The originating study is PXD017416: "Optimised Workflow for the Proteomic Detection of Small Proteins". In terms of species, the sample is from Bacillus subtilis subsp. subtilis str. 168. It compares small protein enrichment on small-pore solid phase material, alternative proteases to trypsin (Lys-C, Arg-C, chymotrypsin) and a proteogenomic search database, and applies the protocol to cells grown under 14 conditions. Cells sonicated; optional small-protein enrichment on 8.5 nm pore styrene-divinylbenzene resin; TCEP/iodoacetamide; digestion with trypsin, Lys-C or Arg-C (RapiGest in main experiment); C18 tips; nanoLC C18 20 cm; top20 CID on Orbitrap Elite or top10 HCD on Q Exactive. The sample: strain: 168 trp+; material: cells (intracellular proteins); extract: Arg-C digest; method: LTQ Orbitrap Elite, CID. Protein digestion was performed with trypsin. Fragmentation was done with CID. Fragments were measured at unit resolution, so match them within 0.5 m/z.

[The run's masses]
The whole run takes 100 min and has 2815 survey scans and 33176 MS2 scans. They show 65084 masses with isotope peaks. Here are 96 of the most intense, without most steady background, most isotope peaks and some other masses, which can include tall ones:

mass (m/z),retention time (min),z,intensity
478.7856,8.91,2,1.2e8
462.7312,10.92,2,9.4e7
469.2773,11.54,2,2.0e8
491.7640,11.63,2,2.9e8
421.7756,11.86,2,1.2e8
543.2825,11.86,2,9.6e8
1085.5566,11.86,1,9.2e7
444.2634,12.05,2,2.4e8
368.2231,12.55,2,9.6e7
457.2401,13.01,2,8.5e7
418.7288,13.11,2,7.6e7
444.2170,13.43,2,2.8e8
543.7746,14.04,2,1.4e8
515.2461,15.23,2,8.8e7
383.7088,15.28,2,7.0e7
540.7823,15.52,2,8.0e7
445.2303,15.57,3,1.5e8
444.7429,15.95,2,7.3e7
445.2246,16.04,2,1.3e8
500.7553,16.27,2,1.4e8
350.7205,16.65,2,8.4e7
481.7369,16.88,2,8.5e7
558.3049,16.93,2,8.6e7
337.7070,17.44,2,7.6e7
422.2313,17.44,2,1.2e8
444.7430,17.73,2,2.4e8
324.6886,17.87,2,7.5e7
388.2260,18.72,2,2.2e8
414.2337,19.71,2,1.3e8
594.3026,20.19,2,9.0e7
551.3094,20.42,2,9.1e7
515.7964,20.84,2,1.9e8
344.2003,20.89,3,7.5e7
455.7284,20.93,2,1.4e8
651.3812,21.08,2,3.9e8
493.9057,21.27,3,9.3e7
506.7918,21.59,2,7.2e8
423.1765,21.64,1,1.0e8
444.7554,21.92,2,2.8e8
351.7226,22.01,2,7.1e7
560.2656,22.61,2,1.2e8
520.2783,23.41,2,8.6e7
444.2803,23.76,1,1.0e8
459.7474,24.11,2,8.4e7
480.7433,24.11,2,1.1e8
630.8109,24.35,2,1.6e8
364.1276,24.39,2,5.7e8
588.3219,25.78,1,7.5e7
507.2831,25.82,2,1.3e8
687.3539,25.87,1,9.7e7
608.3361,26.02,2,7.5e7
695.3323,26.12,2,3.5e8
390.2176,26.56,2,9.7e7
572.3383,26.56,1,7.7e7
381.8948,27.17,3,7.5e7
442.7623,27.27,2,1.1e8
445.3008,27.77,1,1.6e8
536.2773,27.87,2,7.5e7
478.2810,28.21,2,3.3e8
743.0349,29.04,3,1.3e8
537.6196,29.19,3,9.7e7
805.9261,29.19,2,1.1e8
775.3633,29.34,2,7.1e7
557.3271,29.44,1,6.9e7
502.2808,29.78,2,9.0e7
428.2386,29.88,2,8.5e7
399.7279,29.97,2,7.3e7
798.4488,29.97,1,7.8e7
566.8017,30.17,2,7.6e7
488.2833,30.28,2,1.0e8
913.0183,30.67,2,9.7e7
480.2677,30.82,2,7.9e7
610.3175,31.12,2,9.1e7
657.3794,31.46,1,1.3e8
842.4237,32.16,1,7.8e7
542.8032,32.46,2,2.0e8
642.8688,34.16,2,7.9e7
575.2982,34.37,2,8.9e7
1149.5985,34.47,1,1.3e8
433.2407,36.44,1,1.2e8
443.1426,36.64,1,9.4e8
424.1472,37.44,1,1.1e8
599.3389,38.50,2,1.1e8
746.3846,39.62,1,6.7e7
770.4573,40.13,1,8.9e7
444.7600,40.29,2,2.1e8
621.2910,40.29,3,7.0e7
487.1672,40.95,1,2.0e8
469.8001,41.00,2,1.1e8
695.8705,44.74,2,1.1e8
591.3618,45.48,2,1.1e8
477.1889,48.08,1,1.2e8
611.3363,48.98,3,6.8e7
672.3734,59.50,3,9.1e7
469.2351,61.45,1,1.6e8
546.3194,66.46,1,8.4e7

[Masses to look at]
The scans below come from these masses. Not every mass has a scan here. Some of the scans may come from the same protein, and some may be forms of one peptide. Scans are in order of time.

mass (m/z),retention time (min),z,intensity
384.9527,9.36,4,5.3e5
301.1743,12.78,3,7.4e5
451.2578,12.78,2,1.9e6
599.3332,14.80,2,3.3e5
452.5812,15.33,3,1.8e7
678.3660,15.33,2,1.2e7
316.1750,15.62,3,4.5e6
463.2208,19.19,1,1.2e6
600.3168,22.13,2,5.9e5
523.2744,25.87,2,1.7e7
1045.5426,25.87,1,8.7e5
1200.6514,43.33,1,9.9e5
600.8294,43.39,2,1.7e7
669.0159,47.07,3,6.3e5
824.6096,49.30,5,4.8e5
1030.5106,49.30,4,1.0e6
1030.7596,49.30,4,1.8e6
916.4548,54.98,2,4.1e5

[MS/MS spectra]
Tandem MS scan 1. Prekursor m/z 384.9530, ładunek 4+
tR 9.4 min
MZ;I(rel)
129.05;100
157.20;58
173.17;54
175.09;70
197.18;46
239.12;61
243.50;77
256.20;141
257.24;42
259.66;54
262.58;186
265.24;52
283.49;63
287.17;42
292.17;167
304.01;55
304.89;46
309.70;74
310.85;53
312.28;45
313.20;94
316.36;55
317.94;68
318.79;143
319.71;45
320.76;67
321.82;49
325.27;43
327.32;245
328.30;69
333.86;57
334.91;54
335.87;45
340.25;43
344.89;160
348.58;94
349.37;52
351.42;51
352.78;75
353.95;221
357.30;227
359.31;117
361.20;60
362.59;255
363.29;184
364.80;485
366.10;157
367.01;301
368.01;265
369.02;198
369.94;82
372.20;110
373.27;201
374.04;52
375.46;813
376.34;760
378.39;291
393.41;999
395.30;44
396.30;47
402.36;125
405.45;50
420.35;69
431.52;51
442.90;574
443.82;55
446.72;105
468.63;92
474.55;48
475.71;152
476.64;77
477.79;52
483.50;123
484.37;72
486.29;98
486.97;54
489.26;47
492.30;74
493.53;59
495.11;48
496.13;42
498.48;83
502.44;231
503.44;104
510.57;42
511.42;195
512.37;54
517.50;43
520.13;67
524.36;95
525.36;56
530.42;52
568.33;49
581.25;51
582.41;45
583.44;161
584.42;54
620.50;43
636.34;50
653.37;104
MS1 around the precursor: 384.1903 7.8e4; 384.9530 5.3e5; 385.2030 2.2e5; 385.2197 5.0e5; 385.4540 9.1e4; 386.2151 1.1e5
First choice: AQHNDSVGPTKGGIR (confidence 95%)
Source protein: Cryptic catabolic NAD-specific glutamate dehydrogenase GudB (gudB, P50735)
Assigned peaks: 175.09: y1, 327.32: b6^2 or y3-H2O, 364.80: y7^2, 393.41: y8^2, 402.36: y4, 442.90: y9^2, 486.29: y10^2, 530.42: y5, 653.37: b6

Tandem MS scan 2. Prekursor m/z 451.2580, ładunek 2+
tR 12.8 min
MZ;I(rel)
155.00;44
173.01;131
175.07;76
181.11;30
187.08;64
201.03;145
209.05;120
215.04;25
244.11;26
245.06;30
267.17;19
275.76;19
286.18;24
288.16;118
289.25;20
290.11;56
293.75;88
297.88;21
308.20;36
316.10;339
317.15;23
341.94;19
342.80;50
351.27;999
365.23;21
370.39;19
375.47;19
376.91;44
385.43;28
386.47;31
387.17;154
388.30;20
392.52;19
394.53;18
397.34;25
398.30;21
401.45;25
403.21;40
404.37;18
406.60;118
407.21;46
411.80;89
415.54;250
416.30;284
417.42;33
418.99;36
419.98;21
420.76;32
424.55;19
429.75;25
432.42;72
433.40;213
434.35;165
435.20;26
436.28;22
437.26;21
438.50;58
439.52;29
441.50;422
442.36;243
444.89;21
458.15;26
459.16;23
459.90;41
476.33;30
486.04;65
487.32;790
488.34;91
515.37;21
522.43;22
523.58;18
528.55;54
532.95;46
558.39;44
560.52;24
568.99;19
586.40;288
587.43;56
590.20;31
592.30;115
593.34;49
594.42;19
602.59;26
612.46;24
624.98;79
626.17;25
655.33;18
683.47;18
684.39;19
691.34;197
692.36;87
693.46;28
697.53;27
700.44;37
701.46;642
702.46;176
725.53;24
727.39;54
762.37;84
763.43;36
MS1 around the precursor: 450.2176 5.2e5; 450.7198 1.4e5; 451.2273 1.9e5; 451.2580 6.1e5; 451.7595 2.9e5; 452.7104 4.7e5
First choice: AEDVAKLR (confidence 99%)
Source protein: Small ribosomal subunit protein uS5 (rpsE, P21467)
Assigned peaks: 173.01: a2, 175.07: y1, 201.03: b2, 288.16: y2, 293.75: y5^2, 316.10: b3, 351.27: y6^2, 387.17: a4, 416.30: y3, 417.42: y3 13C, 487.32: y4, 488.34: y4 13C, 586.40: y5, 587.43: y5 13C, 701.46: y6, 702.46: y6 13C, 727.39: b7

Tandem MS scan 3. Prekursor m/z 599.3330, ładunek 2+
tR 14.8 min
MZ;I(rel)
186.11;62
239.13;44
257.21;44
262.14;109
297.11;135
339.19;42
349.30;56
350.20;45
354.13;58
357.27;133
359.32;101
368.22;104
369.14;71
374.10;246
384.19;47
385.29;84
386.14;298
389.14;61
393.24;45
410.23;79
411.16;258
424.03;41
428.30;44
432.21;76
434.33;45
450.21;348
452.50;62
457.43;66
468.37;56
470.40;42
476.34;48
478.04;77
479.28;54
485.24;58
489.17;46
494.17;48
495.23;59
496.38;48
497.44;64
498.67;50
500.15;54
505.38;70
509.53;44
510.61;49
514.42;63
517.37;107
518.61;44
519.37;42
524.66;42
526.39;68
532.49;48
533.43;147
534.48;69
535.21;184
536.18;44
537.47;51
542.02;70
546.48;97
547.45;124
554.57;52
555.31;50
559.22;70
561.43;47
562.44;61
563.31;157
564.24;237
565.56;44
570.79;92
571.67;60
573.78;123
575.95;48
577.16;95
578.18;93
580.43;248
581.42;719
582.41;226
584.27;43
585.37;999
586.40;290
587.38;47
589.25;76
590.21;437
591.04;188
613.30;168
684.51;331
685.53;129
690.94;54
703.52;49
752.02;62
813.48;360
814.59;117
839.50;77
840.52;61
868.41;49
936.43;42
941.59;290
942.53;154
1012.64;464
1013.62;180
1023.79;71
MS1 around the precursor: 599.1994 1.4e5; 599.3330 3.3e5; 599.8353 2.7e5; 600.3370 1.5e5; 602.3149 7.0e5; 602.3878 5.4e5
First choice: GKAQEVPEAIR (confidence 99%)
Source protein: Small ribosomal subunit protein uS5 (rpsE, P21467)
Assigned peaks: 186.11: b2, 239.13: b3-H2O, 257.21: b3, 357.27: a4, 359.32: y3, 368.22: b4-NH3, 385.29: b4, 514.42: b5, 570.79: y10^2, 585.37: y5, 586.40: y5 13C, 590.21: p-H2O^2, 613.30: b6, 684.51: y6, 685.53: y6 13C, 813.48: y7, 814.59: y7 13C, 839.50: b8, 941.59: y8, 942.53: y8 13C, 1012.64: y9, 1013.62: y9 13C

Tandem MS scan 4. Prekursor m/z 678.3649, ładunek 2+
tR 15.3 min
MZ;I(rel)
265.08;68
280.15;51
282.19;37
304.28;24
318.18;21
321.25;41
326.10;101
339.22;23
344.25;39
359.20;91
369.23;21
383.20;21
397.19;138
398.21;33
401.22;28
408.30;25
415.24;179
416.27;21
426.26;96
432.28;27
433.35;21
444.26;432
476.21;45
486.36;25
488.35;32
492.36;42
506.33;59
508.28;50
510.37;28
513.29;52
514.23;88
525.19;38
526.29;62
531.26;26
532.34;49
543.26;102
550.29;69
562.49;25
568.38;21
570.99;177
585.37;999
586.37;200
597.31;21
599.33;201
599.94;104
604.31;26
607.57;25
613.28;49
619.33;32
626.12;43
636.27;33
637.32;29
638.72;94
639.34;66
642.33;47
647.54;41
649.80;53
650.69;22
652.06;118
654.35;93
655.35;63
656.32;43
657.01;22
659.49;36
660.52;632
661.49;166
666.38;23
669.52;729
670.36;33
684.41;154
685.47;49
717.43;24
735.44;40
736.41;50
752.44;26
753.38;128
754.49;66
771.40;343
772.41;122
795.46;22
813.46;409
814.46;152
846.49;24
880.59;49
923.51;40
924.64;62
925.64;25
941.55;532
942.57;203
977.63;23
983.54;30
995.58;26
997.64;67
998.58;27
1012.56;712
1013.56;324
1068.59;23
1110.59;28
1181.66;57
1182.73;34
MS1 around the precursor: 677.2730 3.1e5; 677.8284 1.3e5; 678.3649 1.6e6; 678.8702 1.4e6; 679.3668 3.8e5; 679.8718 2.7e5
Compared with scan 3, this peptide measures about 158.06 Da heavier. The peaks in common include scan 3's y3, y5, y6, y7, y8, y9 and y10^2. Shifted by that mass: scan 3's b2 to 344.25 (b4 here), b3 to 415.24 (b5 here), b4 to 543.26 (b6 here), b6 to 771.40 (b8 here), b8 to 997.64 (b10 here).
First choice: GTGKAQEVPEAIR (confidence 99%)
Source protein: Small ribosomal subunit protein uS5 (rpsE, P21467)
Assigned peaks: 326.10: b4-H2O, 344.25: b4, 359.20: y3, 397.19: b5-H2O, 415.24: b5, 416.27: b5 13C, 488.35: y4, 525.19: b6-H2O, 526.29: b6-NH3, 543.26: b6, 570.99: y10^2, 585.37: y5, 586.37: y5 13C, 599.33: y11^2, 654.35: b7-H2O, 666.38: y6-H2O, 669.52: p-H2O^2, 684.41: y6, 685.47: y6 13C, 753.38: b8-H2O, 754.49: b8-H2O 13C, 771.40: b8, 772.41: b8 13C, 795.46: y7-H2O, 813.46: y7, 814.46: y7 13C, 923.51: y8-H2O, 941.55: y8, 942.57: y8 13C, 997.64: b10, 998.58: b10 13C, 1012.56: y9, 1013.56: y9 13C, 1068.59: b11, 1181.66: b12, 1182.73: b12 13C

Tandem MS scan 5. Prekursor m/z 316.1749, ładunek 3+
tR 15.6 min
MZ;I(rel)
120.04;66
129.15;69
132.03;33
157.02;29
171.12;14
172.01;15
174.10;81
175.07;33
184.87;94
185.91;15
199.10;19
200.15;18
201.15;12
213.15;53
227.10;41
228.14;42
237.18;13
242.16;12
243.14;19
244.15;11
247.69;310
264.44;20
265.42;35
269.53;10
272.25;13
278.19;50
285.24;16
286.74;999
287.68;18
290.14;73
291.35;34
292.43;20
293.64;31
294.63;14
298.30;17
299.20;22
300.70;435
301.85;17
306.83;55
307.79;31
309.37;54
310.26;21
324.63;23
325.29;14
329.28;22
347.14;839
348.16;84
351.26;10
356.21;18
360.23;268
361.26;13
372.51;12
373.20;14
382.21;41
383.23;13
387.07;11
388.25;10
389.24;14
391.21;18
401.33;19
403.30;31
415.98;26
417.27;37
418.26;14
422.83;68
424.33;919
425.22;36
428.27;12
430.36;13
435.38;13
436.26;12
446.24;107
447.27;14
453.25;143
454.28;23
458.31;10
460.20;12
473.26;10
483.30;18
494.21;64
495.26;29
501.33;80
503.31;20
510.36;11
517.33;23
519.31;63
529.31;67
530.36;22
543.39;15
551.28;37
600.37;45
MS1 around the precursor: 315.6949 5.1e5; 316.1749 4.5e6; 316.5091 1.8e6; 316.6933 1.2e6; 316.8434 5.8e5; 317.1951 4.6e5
First choice: SIQTAVGDR (confidence 50%)
Source protein: Phosphoglucosamine mutase (glmM, A0A8I2B6Y0), if the peptide is right
Assigned peaks: 174.10: y3^2, 290.14: y2, 300.70: b6^2, 347.14: y3, 446.24: y4, 447.27: y4 13C, 501.33: b5, 517.33: y5, 600.37: b6

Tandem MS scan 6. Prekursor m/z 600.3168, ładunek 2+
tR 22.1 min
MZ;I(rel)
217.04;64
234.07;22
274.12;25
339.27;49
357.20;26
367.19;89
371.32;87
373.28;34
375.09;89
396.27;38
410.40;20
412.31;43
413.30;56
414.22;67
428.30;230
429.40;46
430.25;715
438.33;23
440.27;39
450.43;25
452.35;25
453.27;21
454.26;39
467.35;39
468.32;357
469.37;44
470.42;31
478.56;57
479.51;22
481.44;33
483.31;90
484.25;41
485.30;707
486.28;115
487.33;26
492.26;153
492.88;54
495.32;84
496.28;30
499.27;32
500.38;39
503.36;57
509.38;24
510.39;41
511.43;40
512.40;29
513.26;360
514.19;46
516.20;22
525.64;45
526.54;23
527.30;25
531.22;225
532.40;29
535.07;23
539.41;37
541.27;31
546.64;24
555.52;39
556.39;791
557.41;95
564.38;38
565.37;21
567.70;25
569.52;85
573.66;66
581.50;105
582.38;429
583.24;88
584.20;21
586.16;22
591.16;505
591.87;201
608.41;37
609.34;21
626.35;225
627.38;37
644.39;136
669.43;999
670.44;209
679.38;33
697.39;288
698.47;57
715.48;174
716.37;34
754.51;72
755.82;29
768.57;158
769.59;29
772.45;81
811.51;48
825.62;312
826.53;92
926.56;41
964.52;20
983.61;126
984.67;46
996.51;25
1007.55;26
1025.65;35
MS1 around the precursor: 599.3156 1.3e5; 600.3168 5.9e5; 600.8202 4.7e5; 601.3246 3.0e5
First choice: SEGTGVIAGGPVR (confidence 99%)
Source protein: Small ribosomal subunit protein uS5 (rpsE, P21467)
Assigned peaks: 217.04: b2, 274.12: b3, 357.20: b4-H2O, 371.32: y3, 375.09: b4, 414.22: b5-H2O, 428.30: y4, 429.40: y4 13C, 467.35: y5-H2O, 468.32: y5-NH3, 469.37: y5-NH3 13C, 483.31: y11-H2O^2, 485.30: y5, 486.28: y5 13C, 492.26: y11^2, 513.26: b6-H2O, 514.19: b6-H2O 13C, 531.22: b6, 532.40: b6 13C, 556.39: y6, 557.41: y6 13C, 591.16: p-H2O^2, 626.35: b7-H2O, 627.38: b7-H2O 13C, 644.39: b7, 669.43: y7, 670.44: y7 13C, 697.39: b8-H2O, 698.47: b8-H2O 13C, 715.48: b8, 716.37: b8 13C, 754.51: b9-H2O, 768.57: y8, 769.59: y8 13C, 772.45: b9, 811.51: b10-H2O, 825.62: y9, 826.53: y9 13C, 983.61: y11, 984.67: y11 13C, 1007.55: b12-H2O, 1025.65: b12

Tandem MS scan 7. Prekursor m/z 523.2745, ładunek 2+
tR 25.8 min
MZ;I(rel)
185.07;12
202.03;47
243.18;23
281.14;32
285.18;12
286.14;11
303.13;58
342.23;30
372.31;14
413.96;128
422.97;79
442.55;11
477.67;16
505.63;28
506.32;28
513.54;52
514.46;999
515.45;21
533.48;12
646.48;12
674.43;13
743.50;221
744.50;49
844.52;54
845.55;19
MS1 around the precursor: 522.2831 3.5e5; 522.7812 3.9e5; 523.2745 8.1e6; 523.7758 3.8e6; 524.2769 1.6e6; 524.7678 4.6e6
First choice: SNTPINMIR (confidence 99%)
Source protein: Small ribosomal subunit protein uS5 (rpsE, P21467)
Assigned peaks: 202.03: b2, 303.13: b3, 413.96: y7-H2O^2, 422.97: y7^2, 513.54: b5, 514.46: p-H2O^2, 743.50: y6, 744.50: y6 13C, 844.52: y7, 845.55: y7 13C

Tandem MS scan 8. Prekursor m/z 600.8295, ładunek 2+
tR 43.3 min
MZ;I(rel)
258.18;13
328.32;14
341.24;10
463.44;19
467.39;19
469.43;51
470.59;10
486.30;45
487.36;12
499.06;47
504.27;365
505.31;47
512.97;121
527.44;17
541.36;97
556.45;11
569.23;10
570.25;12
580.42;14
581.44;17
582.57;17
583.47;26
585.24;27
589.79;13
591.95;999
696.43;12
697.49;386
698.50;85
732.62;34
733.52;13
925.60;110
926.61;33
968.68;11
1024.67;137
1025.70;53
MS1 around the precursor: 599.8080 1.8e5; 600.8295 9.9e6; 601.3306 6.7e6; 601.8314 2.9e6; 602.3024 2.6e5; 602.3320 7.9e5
First choice: KNLIEVPMVGT (confidence 90%)
Source protein: Small ribosomal subunit protein uS5 (rpsE, P21467)
Assigned peaks: 469.43: b4, 470.59: b4 13C, 486.30: y5-H2O, 487.36: y5-H2O 13C, 504.27: y5, 505.31: y5 13C, 512.97: b9^2, 541.36: b10^2, 580.42: b5-H2O, 585.24: y6-H2O, 591.95: p-H2O^2, 697.49: b6, 698.50: b6 13C, 732.62: y7, 733.52: y7 13C, 925.60: b8, 926.61: b8 13C, 1024.67: b9, 1025.70: b9 13C

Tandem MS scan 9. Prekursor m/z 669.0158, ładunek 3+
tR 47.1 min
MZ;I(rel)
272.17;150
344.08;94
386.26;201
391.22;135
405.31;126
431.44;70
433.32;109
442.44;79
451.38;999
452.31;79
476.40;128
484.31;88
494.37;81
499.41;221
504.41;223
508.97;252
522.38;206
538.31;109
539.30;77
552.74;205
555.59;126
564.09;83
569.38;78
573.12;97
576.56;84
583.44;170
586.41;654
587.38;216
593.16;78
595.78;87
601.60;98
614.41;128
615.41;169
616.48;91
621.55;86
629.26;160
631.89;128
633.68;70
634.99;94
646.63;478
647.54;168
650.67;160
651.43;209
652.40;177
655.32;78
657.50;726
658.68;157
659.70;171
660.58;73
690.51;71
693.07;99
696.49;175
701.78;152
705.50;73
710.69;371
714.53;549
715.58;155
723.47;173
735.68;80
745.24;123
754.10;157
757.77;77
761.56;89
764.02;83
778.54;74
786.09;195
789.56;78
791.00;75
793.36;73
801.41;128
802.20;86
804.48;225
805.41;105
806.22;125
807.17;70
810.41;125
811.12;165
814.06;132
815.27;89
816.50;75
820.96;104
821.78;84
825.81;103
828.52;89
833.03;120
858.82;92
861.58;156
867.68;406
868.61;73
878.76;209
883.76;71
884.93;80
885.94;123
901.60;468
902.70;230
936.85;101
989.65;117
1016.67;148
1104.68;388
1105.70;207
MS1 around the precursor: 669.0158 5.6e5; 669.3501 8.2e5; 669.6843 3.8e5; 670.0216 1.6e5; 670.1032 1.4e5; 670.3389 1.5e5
First choice: KNIQMVFQDPFASLNPR (confidence 99%)
Source protein: Oligopeptide transport ATP-binding protein AppF (appF, P42065)
Assigned peaks: 386.26: y3, 431.44: b7^2, 442.44: y8-H2O^2, 451.38: y8^2, 484.31: b4, 499.41: y4, 508.97: y9^2, 569.38: y5-NH3, 573.12: y10^2, 586.41: y5, 587.38: y5 13C, 601.60: b10^2, 615.41: b5, 616.48: b5 13C, 646.63: y11^2, 657.50: y6, 658.68: y6 13C, 710.69: b12^2, 714.53: b6, 715.58: b6 13C, 754.10: b13^2, 761.56: y13^2, 804.48: y7, 805.41: y7 13C, 861.58: b7, 867.68: b15^2, 901.60: y8, 902.70: y8 13C, 989.65: b8, 1016.67: y9, 1104.68: b9, 1105.70: b9 13C

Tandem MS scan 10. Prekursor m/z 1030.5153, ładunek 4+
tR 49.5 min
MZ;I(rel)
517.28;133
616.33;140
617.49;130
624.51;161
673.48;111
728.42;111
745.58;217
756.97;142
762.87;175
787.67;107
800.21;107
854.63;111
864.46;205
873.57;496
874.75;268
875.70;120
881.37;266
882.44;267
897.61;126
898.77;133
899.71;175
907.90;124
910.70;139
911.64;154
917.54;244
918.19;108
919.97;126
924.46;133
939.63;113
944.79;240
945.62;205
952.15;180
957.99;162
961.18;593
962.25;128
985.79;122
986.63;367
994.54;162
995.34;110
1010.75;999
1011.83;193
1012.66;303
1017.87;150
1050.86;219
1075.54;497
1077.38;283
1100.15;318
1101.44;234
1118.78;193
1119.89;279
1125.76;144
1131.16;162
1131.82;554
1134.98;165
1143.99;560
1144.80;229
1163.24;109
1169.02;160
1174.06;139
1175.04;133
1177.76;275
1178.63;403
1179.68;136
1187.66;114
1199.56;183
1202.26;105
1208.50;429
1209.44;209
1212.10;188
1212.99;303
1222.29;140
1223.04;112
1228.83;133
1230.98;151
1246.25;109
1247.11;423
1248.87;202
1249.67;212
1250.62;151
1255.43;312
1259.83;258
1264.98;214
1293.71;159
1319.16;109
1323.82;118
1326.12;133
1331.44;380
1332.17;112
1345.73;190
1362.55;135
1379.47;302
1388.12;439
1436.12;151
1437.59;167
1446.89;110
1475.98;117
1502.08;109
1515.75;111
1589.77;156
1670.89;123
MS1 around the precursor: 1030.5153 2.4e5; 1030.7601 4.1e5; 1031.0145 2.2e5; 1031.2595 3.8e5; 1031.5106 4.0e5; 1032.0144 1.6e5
First choice: KDIENQYETQITQIEHEVSSSGQEVQSSAKEVTQLR (confidence 99%)
Source protein: Keratin, type I cytoskeletal 9 (KRT9, P35527, Homo sapiens) (or a close relative), a common contaminant
Assigned peaks: 517.28: y4, 616.33: y5, 728.42: b6 or y6-NH3, 745.58: y6, 762.87: y21^3 or b19^3, 873.57: y7, 874.75: y7 13C, 917.54: b15^2 or y17^2, 961.18: y18^2, 1010.75: y19^2, 1100.15: b18^2, 1118.78: y10, 1143.99: y21^2 or b19^2, 1208.50: y22^2, 1249.67: b10, 1250.62: b10 13C, 1264.98: y23^2, 1331.44: y35^3, 1345.73: y12, 1362.55: b11, 1379.47: y25^2, 1388.12: b24^2

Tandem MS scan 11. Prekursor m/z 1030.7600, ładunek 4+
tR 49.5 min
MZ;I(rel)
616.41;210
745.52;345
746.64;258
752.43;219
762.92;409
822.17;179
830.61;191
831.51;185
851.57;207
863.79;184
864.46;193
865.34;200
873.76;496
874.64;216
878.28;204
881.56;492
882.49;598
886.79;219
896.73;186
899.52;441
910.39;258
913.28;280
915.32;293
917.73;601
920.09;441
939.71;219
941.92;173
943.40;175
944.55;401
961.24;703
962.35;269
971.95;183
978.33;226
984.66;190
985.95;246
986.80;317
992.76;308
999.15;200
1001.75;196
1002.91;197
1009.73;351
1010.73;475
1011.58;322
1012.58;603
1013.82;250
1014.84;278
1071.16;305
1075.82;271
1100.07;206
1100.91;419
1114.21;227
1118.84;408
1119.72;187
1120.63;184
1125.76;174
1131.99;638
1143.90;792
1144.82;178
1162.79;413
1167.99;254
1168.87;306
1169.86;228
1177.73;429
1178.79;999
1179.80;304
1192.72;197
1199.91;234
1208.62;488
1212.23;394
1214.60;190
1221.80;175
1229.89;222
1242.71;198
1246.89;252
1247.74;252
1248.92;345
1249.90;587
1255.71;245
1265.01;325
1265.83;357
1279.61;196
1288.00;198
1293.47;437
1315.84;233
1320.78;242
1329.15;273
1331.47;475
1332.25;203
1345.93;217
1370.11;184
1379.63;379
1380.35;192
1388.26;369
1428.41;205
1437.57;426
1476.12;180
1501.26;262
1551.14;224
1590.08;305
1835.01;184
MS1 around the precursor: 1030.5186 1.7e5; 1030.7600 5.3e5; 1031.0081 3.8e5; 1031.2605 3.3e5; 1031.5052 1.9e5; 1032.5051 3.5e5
Relative to scan 10, the neutral mass is about 0.98 Da heavier. The peaks in common include scan 10's b10, b24^2, y5, y6, y7, y10, y12 and y22^2.
First choice: KDIENQYETQITQIEHEVSSSGQ[Deamidated]EVQSSAKEVTQLR (confidence 65%); alternatively KDIENQYETQITQIEHEVSSSGQEVQ[Deamidated]SSAKEVTQLR (confidence 10%); alternatively KDIENQYETQITQIEHEVSSSGQEVQSSAKEVTQLR at M+1 (confidence 10%)
Source protein: Keratin, type I cytoskeletal 9 (KRT9, P35527, Homo sapiens) (or a close relative), a common contaminant
Assigned peaks for the first candidate: 616.41: y5, 745.52: y6, 873.76: y7, 874.64: y7 13C, 886.79: y24^3, 917.73: b15^2, 944.55: y8, 1014.84: y9-NH3, 1075.82: y20^2, 1118.84: y10, 1119.72: y10 13C, 1131.99: y30^3, 1143.90: b19^2, 1208.62: y22^2, 1221.80: b21-H2O^2 or a10, 1246.89: y11, 1249.90: b10, 1255.71: y33^3, 1345.93: y12, 1388.26: b24^2, 1551.14: y28^2, 1835.01: y17

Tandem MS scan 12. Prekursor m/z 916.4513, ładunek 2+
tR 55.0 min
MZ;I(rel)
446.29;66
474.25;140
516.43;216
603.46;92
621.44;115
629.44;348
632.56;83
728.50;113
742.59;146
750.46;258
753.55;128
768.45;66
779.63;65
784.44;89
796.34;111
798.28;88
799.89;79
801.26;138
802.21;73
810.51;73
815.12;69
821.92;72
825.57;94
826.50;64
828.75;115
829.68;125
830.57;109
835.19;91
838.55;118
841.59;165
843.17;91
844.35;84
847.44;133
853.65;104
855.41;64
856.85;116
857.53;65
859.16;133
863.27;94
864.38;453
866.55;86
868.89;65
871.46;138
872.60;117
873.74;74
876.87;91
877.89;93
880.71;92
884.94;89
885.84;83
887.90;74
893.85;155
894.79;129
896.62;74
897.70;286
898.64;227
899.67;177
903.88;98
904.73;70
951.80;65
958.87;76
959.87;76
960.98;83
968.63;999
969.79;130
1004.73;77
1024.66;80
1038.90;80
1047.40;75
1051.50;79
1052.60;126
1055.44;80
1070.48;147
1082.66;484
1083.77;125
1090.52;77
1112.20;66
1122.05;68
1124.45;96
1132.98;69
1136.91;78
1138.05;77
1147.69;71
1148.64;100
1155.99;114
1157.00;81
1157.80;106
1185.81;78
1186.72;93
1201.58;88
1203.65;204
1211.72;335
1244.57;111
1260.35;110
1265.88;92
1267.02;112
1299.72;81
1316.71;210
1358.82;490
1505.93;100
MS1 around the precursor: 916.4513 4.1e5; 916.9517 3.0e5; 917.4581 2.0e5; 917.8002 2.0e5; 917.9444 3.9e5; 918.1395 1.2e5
First choice: DPNFFENPEILNINR (confidence 99%)
Source protein: Polyketide biosynthesis cytochrome P450 PksS (pksS, O31785)
Assigned peaks: 446.29: a4, 474.25: b4, 516.43: y4, 621.44: b5, 629.44: y5, 742.59: y6, 750.46: b6, 753.55: y12^2, 810.51: y13^2, 847.44: b7-NH3, 859.16: y14^2, 864.38: b7, 871.46: y7, 968.63: y8, 969.79: y8 13C, 1082.66: y9, 1083.77: y9 13C, 1090.52: b9, 1203.65: b10, 1211.72: y10, 1299.72: b11-NH3, 1316.71: b11, 1358.82: y11, 1505.93: y12

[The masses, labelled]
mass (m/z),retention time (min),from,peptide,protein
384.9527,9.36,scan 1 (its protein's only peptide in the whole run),AQHNDSVGPTKGGIR,gudB (rests on one peptide)
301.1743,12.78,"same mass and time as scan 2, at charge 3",AEDVAKLR,rpsE
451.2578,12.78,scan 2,AEDVAKLR,rpsE
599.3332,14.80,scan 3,GKAQEVPEAIR,rpsE
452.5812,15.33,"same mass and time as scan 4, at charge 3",GTGKAQEVPEAIR,rpsE
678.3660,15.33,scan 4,GTGKAQEVPEAIR,rpsE
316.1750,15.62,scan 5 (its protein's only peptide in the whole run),SIQTAVGDR (uncertain),"glmM, if the peptide is right (rests on one peptide)"
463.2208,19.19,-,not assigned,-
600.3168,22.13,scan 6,SEGTGVIAGGPVR,rpsE
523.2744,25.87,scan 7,SNTPINMIR,rpsE
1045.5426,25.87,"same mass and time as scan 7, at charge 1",SNTPINMIR,rpsE
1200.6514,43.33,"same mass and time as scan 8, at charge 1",KNLIEVPMVGT,rpsE
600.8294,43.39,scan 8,KNLIEVPMVGT,rpsE
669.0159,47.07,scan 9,KNIQMVFQDPFASLNPR,appF
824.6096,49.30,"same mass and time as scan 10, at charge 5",KDIENQYETQITQIEHEVSSSGQEVQSSAKEVTQLR,"KRT9 of Homo sapiens (or a close relative), a contaminant"
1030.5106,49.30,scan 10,KDIENQYETQITQIEHEVSSSGQEVQSSAKEVTQLR,"KRT9 of Homo sapiens (or a close relative), a contaminant"
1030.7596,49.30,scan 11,KDIENQYETQITQIEHEVSSSGQ[Deamidated]EVQSSAKEVTQLR (modification uncertain),"KRT9 of Homo sapiens (or a close relative), a contaminant"
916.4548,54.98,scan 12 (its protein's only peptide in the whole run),DPNFFENPEILNINR,pksS (rests on one peptide)

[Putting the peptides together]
- Scans 2, 3, 4, 6, 7 and 8: 6 peptides of Small ribosomal subunit protein uS5 (rpsE, P21467). These scans cover residues 49-61, 69-79, 100-112, 130-138 and 150-157 of its 166 residues.